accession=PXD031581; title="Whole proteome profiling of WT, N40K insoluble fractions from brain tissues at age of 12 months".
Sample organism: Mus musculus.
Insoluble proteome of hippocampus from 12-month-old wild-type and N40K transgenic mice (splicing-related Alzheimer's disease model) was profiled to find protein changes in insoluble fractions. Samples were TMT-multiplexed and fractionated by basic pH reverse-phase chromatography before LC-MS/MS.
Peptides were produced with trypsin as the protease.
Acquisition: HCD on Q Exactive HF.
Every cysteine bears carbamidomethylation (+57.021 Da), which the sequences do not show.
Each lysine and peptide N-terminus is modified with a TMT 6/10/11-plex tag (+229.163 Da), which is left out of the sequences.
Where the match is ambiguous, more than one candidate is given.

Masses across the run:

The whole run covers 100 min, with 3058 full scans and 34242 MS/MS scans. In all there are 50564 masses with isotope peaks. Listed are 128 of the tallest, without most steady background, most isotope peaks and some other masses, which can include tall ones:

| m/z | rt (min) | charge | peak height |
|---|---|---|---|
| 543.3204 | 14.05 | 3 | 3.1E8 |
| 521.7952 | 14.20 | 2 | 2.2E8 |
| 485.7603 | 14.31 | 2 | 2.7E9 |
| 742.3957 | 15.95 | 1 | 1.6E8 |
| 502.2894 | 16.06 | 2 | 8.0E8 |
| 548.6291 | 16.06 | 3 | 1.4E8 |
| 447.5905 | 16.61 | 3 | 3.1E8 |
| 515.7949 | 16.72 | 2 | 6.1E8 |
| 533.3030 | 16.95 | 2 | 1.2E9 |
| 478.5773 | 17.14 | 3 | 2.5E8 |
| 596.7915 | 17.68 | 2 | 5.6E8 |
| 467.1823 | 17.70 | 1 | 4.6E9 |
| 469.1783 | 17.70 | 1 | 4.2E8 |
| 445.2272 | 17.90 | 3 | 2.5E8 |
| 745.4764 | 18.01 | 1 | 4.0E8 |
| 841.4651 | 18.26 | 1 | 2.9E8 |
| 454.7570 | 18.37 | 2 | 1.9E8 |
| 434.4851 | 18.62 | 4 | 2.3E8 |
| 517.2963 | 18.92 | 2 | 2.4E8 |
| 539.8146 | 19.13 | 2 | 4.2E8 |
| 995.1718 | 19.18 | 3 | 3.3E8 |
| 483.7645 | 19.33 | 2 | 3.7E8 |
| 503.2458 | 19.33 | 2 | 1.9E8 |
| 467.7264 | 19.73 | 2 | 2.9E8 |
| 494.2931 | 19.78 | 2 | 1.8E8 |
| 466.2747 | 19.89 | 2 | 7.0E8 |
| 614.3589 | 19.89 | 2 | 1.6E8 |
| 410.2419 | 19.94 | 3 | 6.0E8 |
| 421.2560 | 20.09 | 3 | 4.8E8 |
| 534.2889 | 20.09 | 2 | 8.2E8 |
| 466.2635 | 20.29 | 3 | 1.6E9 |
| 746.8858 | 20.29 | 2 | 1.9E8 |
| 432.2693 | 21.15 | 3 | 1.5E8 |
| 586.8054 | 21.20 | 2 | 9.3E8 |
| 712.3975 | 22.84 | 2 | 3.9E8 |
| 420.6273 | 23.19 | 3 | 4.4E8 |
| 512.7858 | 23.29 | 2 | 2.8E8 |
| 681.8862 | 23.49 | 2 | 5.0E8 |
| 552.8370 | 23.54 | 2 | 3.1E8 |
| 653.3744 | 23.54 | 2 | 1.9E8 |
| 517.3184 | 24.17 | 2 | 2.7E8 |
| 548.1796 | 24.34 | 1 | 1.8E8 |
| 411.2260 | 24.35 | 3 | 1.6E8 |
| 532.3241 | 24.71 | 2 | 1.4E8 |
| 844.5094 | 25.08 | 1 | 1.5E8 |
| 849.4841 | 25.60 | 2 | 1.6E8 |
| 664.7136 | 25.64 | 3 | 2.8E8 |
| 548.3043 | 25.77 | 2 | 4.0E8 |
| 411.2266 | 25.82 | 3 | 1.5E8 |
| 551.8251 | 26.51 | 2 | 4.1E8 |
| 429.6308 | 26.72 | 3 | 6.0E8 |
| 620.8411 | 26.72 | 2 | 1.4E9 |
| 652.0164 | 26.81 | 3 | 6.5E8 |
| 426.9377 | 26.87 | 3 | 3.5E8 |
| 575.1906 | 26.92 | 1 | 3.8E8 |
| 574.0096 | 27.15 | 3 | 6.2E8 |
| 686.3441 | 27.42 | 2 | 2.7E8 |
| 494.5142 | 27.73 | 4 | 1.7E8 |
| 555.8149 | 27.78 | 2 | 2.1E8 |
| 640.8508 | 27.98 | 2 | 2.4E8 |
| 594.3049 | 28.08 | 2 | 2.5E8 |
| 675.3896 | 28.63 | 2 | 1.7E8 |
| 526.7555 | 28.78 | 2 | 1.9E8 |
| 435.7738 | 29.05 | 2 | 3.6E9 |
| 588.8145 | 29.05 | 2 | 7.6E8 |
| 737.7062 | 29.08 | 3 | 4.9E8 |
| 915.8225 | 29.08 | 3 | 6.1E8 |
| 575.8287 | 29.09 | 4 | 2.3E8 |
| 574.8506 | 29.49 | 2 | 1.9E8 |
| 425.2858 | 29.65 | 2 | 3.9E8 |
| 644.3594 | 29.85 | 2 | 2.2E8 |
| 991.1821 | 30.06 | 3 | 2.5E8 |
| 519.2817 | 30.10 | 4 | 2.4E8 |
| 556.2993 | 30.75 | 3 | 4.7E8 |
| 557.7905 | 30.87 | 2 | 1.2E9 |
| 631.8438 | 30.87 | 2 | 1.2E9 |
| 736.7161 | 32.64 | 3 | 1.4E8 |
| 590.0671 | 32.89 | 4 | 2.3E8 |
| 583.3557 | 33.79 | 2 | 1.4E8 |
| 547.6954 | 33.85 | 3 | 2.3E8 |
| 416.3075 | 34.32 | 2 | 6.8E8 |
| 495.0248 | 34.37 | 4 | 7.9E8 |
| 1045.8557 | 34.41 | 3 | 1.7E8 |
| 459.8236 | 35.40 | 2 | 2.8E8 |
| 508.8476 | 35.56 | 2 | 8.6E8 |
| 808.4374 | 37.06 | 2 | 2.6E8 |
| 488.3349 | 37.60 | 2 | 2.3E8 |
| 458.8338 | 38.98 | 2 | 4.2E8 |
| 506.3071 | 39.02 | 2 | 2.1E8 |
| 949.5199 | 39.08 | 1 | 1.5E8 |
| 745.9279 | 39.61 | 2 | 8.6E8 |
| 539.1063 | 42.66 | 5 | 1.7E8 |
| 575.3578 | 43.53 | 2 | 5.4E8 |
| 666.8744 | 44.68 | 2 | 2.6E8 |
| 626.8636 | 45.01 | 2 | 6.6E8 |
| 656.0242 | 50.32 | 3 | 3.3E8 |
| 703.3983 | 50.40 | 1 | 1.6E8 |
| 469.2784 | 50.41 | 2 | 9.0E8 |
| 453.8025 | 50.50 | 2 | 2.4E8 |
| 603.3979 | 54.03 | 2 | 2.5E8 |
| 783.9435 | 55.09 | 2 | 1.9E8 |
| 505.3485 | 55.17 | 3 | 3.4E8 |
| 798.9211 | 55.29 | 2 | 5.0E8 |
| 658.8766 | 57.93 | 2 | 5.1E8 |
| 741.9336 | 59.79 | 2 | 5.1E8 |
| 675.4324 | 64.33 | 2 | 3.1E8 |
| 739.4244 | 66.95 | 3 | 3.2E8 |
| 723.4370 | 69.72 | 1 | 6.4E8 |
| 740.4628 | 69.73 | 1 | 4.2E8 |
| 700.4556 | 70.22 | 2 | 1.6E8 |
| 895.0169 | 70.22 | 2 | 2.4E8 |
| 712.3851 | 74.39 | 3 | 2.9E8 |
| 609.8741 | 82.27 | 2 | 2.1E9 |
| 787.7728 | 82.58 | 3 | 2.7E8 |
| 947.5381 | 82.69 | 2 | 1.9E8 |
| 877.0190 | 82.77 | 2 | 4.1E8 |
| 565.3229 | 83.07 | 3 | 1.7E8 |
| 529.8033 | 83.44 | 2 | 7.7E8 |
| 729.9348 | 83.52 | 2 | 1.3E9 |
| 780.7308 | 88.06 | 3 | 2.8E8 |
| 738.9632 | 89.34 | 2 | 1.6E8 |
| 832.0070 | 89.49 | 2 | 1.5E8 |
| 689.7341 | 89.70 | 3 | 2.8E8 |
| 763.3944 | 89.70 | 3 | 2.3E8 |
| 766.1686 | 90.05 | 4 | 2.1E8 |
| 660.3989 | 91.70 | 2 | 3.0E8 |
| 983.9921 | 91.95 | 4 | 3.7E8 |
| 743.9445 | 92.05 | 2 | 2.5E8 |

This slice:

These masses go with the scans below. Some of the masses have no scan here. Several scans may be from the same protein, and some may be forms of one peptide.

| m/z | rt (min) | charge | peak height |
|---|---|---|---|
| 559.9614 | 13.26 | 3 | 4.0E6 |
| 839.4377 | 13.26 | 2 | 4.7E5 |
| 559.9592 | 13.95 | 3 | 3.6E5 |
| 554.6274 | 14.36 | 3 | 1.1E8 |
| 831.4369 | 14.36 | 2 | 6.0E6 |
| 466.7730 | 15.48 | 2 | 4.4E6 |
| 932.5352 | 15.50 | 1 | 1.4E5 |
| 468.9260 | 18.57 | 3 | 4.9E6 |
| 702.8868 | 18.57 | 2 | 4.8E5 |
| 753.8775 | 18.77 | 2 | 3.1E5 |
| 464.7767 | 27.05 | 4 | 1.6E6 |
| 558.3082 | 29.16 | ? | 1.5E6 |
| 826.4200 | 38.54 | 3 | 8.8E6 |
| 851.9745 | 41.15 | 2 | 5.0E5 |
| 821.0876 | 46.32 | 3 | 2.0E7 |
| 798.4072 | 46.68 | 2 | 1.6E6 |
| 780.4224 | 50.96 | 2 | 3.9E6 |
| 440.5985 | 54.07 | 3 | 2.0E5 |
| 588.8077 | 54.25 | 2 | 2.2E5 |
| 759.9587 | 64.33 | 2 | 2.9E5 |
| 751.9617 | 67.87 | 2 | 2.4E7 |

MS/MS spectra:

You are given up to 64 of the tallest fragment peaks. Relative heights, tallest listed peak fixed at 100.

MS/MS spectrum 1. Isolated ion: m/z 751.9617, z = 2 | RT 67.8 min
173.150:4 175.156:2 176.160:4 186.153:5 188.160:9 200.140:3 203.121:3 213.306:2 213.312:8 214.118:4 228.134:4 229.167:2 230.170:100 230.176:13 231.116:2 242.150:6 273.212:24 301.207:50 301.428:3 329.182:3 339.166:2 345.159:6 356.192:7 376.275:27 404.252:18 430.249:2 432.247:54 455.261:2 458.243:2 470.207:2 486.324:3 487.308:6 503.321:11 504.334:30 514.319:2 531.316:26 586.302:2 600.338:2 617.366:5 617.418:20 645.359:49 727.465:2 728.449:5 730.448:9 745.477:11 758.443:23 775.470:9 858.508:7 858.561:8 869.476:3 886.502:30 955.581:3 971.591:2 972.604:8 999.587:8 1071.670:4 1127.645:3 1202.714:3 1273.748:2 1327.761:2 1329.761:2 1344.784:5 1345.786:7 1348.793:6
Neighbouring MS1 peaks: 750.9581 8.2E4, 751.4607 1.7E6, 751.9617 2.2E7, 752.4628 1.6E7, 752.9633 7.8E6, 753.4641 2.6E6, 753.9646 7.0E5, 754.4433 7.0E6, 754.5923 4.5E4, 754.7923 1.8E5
Fragment ions: y1 (376.275); y2 (504.334); y3 (617.418); y4 (745.477); y5 (858.561); y6 (972.604); y7 (1071.670); y8 (1202.714); b1 (301.207); b2 (432.247); b3 (531.316); b4 (645.359); b5 (758.443); b6 (886.502); b7 (999.587); b8 (1127.645); y2-H2O (486.324); y2-NH3 (487.308); y4-H2O (727.465); y4-NH3 (728.449); y6-NH3 (955.581); b6-NH3 (869.476); a1 (273.212); a2 (404.252); a3 (503.321); a4 (617.366); a5 (730.448); a6 (858.508); a7 (971.591); internal NL-CO (200.140); internal MV-CO (203.121); internal VN (214.118); internal NL (228.134); internal MV (231.116); internal LQ (242.150); internal MVN (345.159); internal NLQ (356.192); internal VNLQ (455.261); internal MVNL (458.243); tag ion (230.170)
Call: AMVNLQIQK
Est. probability: 99%
Protein: CDGSH iron-sulfur domain-containing protein 1 (Cisd1, Q91WS0)

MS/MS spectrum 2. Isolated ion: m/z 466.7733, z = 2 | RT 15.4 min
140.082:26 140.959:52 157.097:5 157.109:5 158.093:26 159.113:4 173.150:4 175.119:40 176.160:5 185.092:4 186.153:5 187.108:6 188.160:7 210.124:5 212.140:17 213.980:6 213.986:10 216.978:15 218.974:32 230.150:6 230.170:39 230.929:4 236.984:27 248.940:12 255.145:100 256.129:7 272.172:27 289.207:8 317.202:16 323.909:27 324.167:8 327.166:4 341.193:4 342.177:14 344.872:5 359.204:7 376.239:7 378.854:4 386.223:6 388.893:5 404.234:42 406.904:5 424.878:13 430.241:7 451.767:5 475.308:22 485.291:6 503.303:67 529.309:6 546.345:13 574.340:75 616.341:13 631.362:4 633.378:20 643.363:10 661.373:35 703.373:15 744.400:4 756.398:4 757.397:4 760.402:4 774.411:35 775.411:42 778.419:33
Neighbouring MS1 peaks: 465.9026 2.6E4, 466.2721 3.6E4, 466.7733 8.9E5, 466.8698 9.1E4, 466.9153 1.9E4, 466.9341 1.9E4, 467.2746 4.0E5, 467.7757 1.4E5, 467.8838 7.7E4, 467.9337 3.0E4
Fragment ions: y1 (175.119); y2 (272.172); y3 (359.204); y4 (430.241); y5 (529.309); y6 (616.341); b1 (317.202); b2 (404.234); b3 (503.303); b4 (574.340); b5 (661.373); y1-H2O (157.109); y1-NH3 (158.093); y2-NH3 (255.145); y3-H2O (341.193); y3-NH3 (342.177); b2-H2O (386.223); b3-H2O (485.291); b5-H2O (643.363); a1 (289.207); a2 (376.239); a3 (475.308); a4 (546.345); a5 (633.378); internal SP-CO (157.097); internal SV-CO (159.113); internal SP (185.092); internal SV (187.108); internal ASP (256.129); tag ion (230.170)
Call: SSVASPR
Est. probability: 99%
Protein: Microtubule-associated protein 2 (Map2, P20357)

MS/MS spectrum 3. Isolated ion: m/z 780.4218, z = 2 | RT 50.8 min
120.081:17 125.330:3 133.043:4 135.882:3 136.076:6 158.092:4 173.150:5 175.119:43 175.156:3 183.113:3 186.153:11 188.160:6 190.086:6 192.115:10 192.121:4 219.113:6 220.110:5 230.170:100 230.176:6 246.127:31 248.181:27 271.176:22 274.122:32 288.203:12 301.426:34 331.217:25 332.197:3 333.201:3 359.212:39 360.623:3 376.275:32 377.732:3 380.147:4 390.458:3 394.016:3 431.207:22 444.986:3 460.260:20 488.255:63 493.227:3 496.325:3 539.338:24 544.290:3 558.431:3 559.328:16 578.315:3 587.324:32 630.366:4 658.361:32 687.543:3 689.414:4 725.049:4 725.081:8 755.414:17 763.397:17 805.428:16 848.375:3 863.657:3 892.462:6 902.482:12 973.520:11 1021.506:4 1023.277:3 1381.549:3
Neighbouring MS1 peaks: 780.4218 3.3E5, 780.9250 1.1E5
Fragment ions: y1 (376.275); y2 (539.338); y4 (755.414); y5 (902.482); y6 (973.520); b1 (359.212); b2 (488.255); b3 (587.324); b4 (658.361); b5 (805.428); b6 (892.462); b7 (1021.506); a1 (331.217); a2 (460.260); a3 (559.328); a4 (630.366); internal AF (219.113); internal SEY (380.147); F immonium (120.081); Y immonium (136.076); tag ion (230.170)
Call: EEVAFSEYK
Est. probability: 99%
Protein: Microtubule-associated protein 2 (Map2, P20357)

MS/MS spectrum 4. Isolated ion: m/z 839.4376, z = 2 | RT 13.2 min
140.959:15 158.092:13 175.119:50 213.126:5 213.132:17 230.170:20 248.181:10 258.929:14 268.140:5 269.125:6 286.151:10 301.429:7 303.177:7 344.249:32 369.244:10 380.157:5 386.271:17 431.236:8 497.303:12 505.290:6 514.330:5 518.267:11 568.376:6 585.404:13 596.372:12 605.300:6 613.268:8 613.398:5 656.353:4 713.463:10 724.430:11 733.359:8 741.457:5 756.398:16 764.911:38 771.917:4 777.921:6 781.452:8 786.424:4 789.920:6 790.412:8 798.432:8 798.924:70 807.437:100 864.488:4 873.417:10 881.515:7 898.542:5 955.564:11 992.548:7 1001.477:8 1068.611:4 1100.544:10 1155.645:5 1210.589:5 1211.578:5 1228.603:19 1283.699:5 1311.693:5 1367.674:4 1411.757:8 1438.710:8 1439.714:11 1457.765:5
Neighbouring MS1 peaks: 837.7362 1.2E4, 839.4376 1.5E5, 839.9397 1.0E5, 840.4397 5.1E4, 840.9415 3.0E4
Fragment ions: y1 (175.119); y2 (303.177); y3 (431.236); y4 (518.267); y5 (605.300); y6 (733.359); b1 (386.271); b2 (514.330); b3 (613.398); b4 (741.457); y1-NH3 (158.092); y2-NH3 (286.151); y8-CH4SO (873.417); y9-CH4SO (1001.477); y10-CH4SO (1100.544); y11-CH4SO (1228.603); b2-NH3 (497.303); b3-NH3 (596.372); b4-NH3 (724.430); b5-NH3 (781.452); b6-CH4SO (881.515); b10-CH4SO (1311.693); a3 (585.404); a4 (713.463); parent-CH4SO^2+ (807.437); tag ion (230.170)
Call: RQVQGM(ox)QSSQQR
Est. probability: 99%
Protein: V-type proton ATPase subunit G 2 (Atp6v1g2, Q9WTT4)

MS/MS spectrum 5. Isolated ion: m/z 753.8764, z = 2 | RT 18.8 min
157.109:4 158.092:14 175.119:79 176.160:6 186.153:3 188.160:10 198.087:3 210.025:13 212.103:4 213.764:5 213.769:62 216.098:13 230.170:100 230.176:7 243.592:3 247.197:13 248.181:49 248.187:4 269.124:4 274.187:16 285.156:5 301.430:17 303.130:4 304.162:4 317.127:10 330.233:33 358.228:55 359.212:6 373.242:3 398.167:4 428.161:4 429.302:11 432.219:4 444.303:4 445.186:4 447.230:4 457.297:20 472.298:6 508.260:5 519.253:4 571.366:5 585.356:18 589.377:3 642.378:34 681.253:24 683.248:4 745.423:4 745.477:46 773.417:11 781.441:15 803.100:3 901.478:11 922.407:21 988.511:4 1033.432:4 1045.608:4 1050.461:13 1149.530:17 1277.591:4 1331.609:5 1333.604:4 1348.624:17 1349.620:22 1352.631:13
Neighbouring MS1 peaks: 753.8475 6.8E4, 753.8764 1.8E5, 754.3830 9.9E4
Fragment ions: y1 (175.119); y2 (304.162); y3 (432.219); y4 (519.253); y8 (922.407); y9 (1050.461); y10 (1149.530); b1 (358.228); b2 (457.297); b3 (585.356); b4 (642.378); b5 (773.417); b6 (901.478); b7 (988.511); y1-H2O (157.109); y1-NH3 (158.092); y9-NH3 (1033.432); a1 (330.233); a2 (429.302); a5 (745.423); internal VQG (285.156); internal QSS (303.130); internal QGM (317.127); internal QGMQ (445.186); tag ion (230.170)
Call: QVQGMQSSQQ(deam)R
Est. probability: 98%
Protein: V-type proton ATPase subunit G 2 (Atp6v1g2, Q9WTT4)

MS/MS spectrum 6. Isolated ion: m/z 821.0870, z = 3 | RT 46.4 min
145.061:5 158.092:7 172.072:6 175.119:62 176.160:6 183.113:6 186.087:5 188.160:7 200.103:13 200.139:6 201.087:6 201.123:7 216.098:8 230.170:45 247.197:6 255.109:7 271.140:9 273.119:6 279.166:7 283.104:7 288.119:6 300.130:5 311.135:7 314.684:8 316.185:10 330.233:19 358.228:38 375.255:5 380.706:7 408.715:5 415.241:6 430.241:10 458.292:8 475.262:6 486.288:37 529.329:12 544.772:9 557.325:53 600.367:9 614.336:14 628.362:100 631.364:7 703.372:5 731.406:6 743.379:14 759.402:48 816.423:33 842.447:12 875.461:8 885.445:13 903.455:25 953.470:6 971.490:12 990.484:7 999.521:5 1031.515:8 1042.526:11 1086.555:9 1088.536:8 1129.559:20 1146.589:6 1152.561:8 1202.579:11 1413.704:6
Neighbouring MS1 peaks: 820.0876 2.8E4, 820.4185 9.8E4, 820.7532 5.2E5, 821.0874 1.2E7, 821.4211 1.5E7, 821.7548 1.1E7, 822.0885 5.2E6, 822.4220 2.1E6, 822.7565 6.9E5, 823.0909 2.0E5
Fragment ions: y1 (175.119); y5 (631.364); y5^2+ (316.185); y6^2+ (380.706); y7^2+ (430.241); y10 (1146.589); b1 (358.228); b2 (486.288); b3 (557.325); b4 (628.362); b5 (759.402); b6 (816.423); b7 (903.455); b8 (1031.515); b9 (1088.536); b10 (1202.579); y1-NH3 (158.092); y3-NH3 (415.241); y5-NH3 (614.336); y6-NH3 (743.379); y7-NH3 (842.447); y8-NH3 (971.490); y9-NH3 (1042.526); y10-NH3 (1129.559); y13-NH3 (1413.704); b7-H2O (885.445); a1 (330.233); a2 (458.292); a3 (529.329); a4 (600.367); a5 (731.406); a7 (875.461); internal GS (145.061); internal GN (172.072); internal LS-H2O (183.113); internal QG (186.087); internal QA (200.103); internal AE (201.087); internal LS (201.123); internal SQ (216.098); internal GSQ-H2O (255.109); internal QAA (271.140); internal GSQ (273.119); internal SAE (288.119); internal QGN (300.130); tag ion (230.170)
Call: QQAAMGSQGNLSAEVEQATRR
Est. probability: 99%
Protein: V-type proton ATPase subunit G 2 (Atp6v1g2, Q9WTT4)

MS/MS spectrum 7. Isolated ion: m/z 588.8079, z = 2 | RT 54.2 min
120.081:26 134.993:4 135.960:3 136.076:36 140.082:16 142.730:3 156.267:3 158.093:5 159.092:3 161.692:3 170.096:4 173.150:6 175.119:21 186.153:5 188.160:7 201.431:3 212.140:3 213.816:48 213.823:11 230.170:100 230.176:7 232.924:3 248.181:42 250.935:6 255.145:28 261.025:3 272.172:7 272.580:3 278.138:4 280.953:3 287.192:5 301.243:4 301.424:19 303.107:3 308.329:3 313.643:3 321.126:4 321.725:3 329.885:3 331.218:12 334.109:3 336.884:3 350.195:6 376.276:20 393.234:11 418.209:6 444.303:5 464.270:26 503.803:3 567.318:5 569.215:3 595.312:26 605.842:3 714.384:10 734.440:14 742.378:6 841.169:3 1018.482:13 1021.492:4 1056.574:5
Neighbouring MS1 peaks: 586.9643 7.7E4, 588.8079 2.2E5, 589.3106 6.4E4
Fragment ions: y1 (175.119); y2 (272.172); b1 (393.234); b2 (464.270); b3 (595.312); b4 (742.378); y1-NH3 (158.093); y2-NH3 (255.145); y3-NH3 (418.209); a3 (567.318); a4 (714.384); F immonium (120.081); Y immonium (136.076); tag ion (230.170)
Call: YAMFYPR
Est. probability: 95%
Protein: Short transient receptor potential channel 1 (Trpc1, Q61056)

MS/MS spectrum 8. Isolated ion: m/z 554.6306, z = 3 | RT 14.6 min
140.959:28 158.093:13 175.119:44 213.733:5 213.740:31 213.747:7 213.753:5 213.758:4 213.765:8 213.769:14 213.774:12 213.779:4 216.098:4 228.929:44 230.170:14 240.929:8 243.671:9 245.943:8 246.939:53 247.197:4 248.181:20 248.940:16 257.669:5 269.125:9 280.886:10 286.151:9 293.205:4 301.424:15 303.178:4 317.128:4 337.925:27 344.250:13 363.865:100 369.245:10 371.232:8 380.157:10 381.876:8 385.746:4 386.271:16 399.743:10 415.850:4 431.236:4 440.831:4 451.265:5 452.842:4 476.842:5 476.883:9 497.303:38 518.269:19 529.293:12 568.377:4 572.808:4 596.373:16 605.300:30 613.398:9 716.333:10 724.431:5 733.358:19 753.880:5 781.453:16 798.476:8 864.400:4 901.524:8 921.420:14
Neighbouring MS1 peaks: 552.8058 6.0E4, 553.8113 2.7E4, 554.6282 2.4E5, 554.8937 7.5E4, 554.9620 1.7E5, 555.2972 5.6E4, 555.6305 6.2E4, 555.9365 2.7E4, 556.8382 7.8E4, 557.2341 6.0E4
Compared with scan 4, the neutral mass is about 15.99 Da lighter. The peaks in common include that scan's b1, b3, y1, y2, y3, y4, y5 and y6.
Fragment ions: y1 (175.119); y2 (303.178); y3 (431.236); y4 (518.269); y5 (605.300); y6 (733.358); y7 (864.400); y8 (921.420); b1 (386.271); b2^2+ (257.669); b3 (613.398); b4^2+ (371.232); b5 (798.476); b5^2+ (399.743); b7^2+ (529.293); b8^2+ (572.808); y1-NH3 (158.093); y2-NH3 (286.151); y6-NH3 (716.333); b2-NH3 (497.303); b3-NH3 (596.373); b4-NH3 (724.431); b5-NH3 (781.453); internal QGM (317.128); tag ion (230.170)
Call: RQVQGMQSSQQR
Est. probability: 99%
Protein: V-type proton ATPase subunit G 2 (Atp6v1g2, Q9WTT4)

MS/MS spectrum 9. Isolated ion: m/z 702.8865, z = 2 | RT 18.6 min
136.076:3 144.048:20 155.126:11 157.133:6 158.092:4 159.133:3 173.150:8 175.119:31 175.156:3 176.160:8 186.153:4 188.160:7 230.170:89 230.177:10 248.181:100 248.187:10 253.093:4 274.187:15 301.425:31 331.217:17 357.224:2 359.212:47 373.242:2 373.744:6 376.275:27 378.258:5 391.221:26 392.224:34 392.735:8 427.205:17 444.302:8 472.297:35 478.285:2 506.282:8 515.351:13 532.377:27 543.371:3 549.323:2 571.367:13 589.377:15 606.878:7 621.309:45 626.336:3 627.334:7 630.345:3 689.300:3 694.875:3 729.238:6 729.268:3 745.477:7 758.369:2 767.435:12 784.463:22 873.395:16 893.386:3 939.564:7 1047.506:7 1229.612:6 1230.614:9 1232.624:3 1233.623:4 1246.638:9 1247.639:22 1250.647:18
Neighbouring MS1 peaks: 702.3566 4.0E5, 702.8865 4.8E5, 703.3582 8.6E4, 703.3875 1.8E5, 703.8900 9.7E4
Fragment ions: y1 (376.275); y2 (532.377); y4 (784.463); y4^2+ (392.735); b1 (359.212); b2 (506.282); b3 (621.309); b4 (758.369); b5 (873.395); y2-NH3 (515.351); y4-NH3 (767.435); a1 (331.217); a2 (478.285); tag ion (230.170)
Call: EFDHDRK
Est. probability: 98%
Protein: Microtubule-associated protein 2 (Map2, P20357)

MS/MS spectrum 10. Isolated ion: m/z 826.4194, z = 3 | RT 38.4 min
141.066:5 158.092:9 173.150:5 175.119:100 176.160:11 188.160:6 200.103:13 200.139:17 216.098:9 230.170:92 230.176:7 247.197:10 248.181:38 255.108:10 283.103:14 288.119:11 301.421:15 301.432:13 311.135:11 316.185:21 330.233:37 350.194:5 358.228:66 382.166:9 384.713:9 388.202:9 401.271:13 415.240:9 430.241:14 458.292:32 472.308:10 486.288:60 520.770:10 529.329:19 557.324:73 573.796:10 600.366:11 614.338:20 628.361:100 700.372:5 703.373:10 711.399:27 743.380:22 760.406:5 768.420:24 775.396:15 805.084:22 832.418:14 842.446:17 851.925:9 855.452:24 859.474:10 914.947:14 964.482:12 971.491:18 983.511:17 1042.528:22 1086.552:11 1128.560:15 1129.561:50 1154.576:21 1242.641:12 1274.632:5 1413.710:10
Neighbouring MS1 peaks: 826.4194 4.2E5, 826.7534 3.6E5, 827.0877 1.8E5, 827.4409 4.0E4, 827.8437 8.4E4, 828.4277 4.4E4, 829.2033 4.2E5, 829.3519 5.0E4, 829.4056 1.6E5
Compared with scan 6, the neutral mass is about 16.00 Da heavier. Recurring here: scan 6's b1, b2, b3, b4, y1, y5^2+ and y7^2+. Moved by the same mass: scan 6's b5 to 775.396, b6 to 832.418.
Fragment ions: y1 (175.119); y5^2+ (316.185); y6 (760.406); y7 (859.474); y7^2+ (430.241); y10^2+ (573.796); y16^2+ (851.925); b1 (358.228); b2 (486.288); b3 (557.324); b4 (628.361); b5 (775.396); b6 (832.418); y1-NH3 (158.092); y3-NH3 (415.240); y5-NH3 (614.338); y6-NH3 (743.380); y7-NH3 (842.446); y8-NH3 (971.491); y9-NH3 (1042.528); y10-NH3 (1129.561); y11-NH3 (1242.641); y13-NH3 (1413.710); b5-CH4SO (711.399); b6-CH4SO (768.420); b7-CH4SO (855.452); b8-CH4SO (983.511); b10-CH4SO (1154.576); a1 (330.233); a2 (458.292); a3 (529.329); a4 (600.366); parent-CH4SO^3+ (805.084); internal QA (200.103); internal SQ (216.098); internal SAE (288.119); tag ion (230.170)
Call: QQAAM(ox)GSQGNLSAEVEQATRR
Est. probability: 99%
Protein: V-type proton ATPase subunit G 2 (Atp6v1g2, Q9WTT4)

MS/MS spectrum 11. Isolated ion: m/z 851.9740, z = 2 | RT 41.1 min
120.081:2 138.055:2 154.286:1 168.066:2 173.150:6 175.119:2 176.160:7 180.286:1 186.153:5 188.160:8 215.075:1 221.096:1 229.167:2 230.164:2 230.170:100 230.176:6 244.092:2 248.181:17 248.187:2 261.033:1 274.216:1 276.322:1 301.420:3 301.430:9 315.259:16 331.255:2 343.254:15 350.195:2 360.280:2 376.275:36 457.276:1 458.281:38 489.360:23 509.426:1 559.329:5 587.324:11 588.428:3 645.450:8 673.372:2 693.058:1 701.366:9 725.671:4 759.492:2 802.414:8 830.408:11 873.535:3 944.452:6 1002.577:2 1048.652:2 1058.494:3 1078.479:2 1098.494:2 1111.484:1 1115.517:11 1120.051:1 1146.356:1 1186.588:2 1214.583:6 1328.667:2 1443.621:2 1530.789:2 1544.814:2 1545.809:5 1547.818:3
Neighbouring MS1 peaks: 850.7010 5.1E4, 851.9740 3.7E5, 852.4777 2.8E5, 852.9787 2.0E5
Fragment ions: y1 (376.275); y2 (489.360); y3 (588.428); y4 (645.450); y5 (759.492); y6 (873.535); y7 (1002.577); b1 (343.254); b2 (458.281); b3 (587.324); b4 (701.366); b5 (830.408); b6 (944.452); b7 (1058.494); b8 (1115.517); b9 (1214.583); b8-NH3 (1098.494); a1 (315.259); a3 (559.329); a4 (673.372); a5 (802.414); a9 (1186.588); internal EN (244.092); tag ion (230.170)
Call: IDENENNGVLK
Est. probability: 99%
Protein: DDB1- and CUL4-associated factor 8 (Dcaf8, Q8N7N5)

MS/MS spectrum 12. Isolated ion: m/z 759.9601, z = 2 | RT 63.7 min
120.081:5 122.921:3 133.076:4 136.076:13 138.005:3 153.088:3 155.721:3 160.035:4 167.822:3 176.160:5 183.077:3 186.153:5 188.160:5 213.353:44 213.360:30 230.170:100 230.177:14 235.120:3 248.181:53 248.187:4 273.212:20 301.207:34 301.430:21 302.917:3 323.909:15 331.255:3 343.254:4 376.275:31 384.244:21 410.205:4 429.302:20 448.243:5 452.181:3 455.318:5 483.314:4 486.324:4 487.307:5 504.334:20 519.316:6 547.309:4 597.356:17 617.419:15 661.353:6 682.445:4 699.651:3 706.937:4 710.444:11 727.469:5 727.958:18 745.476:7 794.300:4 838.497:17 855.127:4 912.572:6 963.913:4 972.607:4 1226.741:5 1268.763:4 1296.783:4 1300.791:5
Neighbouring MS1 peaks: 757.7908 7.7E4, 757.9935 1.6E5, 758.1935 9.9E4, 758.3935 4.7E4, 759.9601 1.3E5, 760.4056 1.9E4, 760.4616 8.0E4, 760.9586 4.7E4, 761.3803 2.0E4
Relative to scan 1, this peptide measures about 16.00 Da heavier. Shared peaks include scan 1's b1, y1, y2, y3, y4 and y6. Moved by the same mass: that scan's b2 to 448.243, b3 to 547.309, b4 to 661.353.
Fragment ions: y1 (376.275); y2 (504.334); y3 (617.419); y4 (745.476); y6 (972.607); b1 (301.207); b2 (448.243); b3 (547.309); b4 (661.353); y2-H2O (486.324); y2-NH3 (487.307); y4-H2O (727.469); b2-CH4SO (384.244); b3-CH4SO (483.314); b4-CH4SO (597.356); b5-CH4SO (710.444); b6-CH4SO (838.497); a1 (273.212); a3 (519.316); parent-CH4SO^2+ (727.958); tag ion (230.170)
Call: AM(ox)VNLQIQK
Est. probability: 99%
Protein: CDGSH iron-sulfur domain-containing protein 1 (Cisd1, Q91WS0)

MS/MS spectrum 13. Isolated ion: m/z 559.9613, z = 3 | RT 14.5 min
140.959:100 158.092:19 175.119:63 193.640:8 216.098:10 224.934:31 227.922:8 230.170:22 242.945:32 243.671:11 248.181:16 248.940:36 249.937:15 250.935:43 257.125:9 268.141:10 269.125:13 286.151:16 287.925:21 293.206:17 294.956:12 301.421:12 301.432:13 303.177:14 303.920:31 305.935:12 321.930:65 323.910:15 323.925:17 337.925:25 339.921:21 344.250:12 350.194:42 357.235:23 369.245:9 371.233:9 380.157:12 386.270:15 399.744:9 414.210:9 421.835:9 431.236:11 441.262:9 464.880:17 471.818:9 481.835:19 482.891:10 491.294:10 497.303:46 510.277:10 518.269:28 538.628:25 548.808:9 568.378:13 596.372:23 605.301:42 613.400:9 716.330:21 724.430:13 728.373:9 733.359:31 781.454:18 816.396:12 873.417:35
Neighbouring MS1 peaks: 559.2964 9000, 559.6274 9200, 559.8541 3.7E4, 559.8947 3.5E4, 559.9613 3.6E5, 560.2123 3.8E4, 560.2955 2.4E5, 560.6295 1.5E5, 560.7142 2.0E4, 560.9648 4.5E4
The same neutral mass as scan 4, in a different charge state. Recurring here: scan 4's b1, b3, y1, y2, y3, y4, y5 and y6.
Fragment ions: y1 (175.119); y2 (303.177); y3 (431.236); y4 (518.269); y5 (605.301); y6 (733.359); b1 (386.270); b1^2+ (193.640); b3 (613.400); b4^2+ (371.233); b5^2+ (399.744); y1-NH3 (158.092); y2-NH3 (286.151); y3-NH3 (414.210); y6-NH3 (716.330); y7-CH4SO (816.396); y8-CH4SO (873.417); b2-NH3 (497.303); b3-NH3 (596.372); b4-NH3 (724.430); b5-NH3 (781.454); parent-CH4SO^3+ (538.628); tag ion (230.170)
Call: RQVQGM(ox)QSSQQR
Est. probability: 99%
Protein: V-type proton ATPase subunit G 2 (Atp6v1g2, Q9WTT4)

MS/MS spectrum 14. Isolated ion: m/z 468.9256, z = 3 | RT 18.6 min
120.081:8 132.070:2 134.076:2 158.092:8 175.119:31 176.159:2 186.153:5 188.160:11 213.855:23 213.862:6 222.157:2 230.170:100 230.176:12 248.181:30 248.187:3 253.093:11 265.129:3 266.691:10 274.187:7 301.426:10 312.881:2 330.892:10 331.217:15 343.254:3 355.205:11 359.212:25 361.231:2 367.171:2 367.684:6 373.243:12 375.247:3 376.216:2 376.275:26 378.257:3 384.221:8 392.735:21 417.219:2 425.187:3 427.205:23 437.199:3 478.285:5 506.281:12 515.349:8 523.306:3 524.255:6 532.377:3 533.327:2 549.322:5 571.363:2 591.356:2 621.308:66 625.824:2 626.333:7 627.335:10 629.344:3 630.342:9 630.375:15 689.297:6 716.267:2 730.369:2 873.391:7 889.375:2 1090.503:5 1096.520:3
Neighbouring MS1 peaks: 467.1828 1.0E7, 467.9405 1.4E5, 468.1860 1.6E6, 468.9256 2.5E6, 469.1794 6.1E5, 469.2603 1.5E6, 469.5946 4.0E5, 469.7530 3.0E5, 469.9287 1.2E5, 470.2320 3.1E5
Same neutral mass as scan 9, in a different charge state and at about the same time. The peaks in common include scan 9's b1, b2, b3, b5, y1, y2 and y4^2+.
Fragment ions: y1 (376.275); y2 (532.377); y2^2+ (266.691); y4^2+ (392.735); b1 (359.212); b2 (506.281); b3 (621.308); b5 (873.391); b5^2+ (437.199); y2-NH3 (515.349); y3-NH3 (630.375); y4-NH3^2+ (384.221); a1 (331.217); a2 (478.285); F immonium (120.081); tag ion (230.170)
Call: EFDHDRK
Est. probability: 90%
Protein: Microtubule-associated protein 2 (Map2, P20357)

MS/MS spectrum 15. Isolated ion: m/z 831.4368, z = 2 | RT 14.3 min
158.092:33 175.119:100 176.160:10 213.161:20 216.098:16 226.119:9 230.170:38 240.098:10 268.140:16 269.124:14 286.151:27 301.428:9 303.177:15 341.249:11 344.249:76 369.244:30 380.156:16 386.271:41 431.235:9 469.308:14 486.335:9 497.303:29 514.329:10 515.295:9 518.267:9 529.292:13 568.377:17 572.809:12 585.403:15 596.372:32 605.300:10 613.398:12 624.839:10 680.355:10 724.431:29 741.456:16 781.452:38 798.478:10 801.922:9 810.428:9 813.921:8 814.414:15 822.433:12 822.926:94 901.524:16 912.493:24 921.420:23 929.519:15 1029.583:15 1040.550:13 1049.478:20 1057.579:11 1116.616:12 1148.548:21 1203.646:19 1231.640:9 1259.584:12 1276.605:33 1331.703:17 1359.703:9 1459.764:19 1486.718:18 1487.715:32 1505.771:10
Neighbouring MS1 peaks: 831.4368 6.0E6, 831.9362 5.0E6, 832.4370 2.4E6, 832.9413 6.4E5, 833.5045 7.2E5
Same neutral mass as scan 8, at another charge and at about the same time. Recurring here: that scan's b7^2+, b8^2+, y1, y2, y3, y4, y5 and y8.
Fragment ions: y1 (175.119); y2 (303.177); y3 (431.235); y4 (518.267); y5 (605.300); y8 (921.420); y9 (1049.478); y10 (1148.548); y11 (1276.605); b1 (386.271); b2 (514.329); b3 (613.398); b4 (741.456); b5 (798.478); b6 (929.519); b7 (1057.579); b7^2+ (529.292); b8^2+ (572.809); b9 (1231.640); b10 (1359.703); b10^2+ (680.355); y1-NH3 (158.092); y2-NH3 (286.151); y11-NH3 (1259.584); b2-NH3 (497.303); b3-NH3 (596.372); b4-NH3 (724.431); b5-NH3 (781.452); b6-NH3 (912.493); b7-NH3 (1040.550); a2 (486.335); a3 (585.403); a6 (901.524); a7 (1029.583); a9 (1203.646); a10 (1331.703); parent-H2O^2+ (822.433); parent-NH3^2+ (822.926); internal QS (216.098); tag ion (230.170)
Call: RQVQGMQSSQQR
Est. probability: 99%
Protein: V-type proton ATPase subunit G 2 (Atp6v1g2, Q9WTT4)

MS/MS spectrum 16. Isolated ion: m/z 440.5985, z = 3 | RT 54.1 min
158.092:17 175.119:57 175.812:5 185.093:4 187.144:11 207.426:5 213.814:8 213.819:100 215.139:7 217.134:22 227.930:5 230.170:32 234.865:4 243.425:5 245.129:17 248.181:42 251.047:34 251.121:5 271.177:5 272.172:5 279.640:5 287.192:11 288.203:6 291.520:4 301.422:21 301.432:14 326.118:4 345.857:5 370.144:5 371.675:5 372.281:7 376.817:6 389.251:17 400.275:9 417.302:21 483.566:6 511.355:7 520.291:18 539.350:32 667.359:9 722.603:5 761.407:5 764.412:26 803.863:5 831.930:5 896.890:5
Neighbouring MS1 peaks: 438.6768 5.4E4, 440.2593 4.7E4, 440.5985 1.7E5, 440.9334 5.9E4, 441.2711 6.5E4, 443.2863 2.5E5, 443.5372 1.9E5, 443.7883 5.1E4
Fragment ions: y1 (175.119); y2 (288.203); y3 (389.251); y4 (520.291); y5 (667.359); y6 (764.412); b1 (287.192); b2 (400.275); y1-NH3 (158.092); y2-NH3 (271.177); b3-NH3 (539.350); a2 (372.281); tag ion (230.170)
Call: GLRPFMTIR
Est. probability: 99%
Protein: Receptor-type tyrosine-protein phosphatase T (Ptprt, Q99M80)

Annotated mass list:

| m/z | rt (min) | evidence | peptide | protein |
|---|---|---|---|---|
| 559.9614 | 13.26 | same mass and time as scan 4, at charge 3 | RQVQGM(ox)QSSQQR | Atp6v1g2 |
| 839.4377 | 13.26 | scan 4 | RQVQGM(ox)QSSQQR | Atp6v1g2 |
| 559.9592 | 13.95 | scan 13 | RQVQGM(ox)QSSQQR | Atp6v1g2 |
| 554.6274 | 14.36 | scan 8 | RQVQGMQSSQQR | Atp6v1g2 |
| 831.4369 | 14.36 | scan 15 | RQVQGMQSSQQR | Atp6v1g2 |
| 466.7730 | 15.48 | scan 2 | SSVASPR | Map2 |
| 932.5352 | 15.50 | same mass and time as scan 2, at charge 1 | SSVASPR | Map2 |
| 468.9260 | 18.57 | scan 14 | EFDHDRK | Map2 |
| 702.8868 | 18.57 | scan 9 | EFDHDRK | Map2 |
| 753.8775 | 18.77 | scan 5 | QVQGMQSSQQ(deam)R | Atp6v1g2 |
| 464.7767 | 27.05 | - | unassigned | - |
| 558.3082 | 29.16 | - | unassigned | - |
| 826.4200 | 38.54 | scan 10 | QQAAM(ox)GSQGNLSAEVEQATRR | Atp6v1g2 |
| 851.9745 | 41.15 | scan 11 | IDENENNGVLK | Dcaf8 |
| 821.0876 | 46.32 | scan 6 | QQAAMGSQGNLSAEVEQATRR | Atp6v1g2 |
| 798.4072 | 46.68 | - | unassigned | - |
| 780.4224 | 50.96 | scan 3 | EEVAFSEYK | Map2 |
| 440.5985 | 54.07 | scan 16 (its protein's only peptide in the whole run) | GLRPFMTIR | Ptprt (rests on one peptide) |
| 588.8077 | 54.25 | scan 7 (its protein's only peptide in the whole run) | YAMFYPR | Trpc1 (rests on one peptide) |
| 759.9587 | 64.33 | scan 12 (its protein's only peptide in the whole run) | AM(ox)VNLQIQK | Cisd1 (rests on one peptide) |
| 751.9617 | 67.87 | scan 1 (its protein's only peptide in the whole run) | AMVNLQIQK | Cisd1 (rests on one peptide) |

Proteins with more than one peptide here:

- Scans 2, 3, 9 and 14: 3 peptides of Microtubule-associated protein 2 (Map2, P20357). These scans cover residues 951-957, 1362-1370 and 1787-1793 of its 1828 residues.
- Scans 4, 5, 6, 8, 10, 13 and 15: 3 peptides of V-type proton ATPase subunit G 2 (Atp6v1g2, Q9WTT4). These scans cover residues 59-90 of its 118 residues.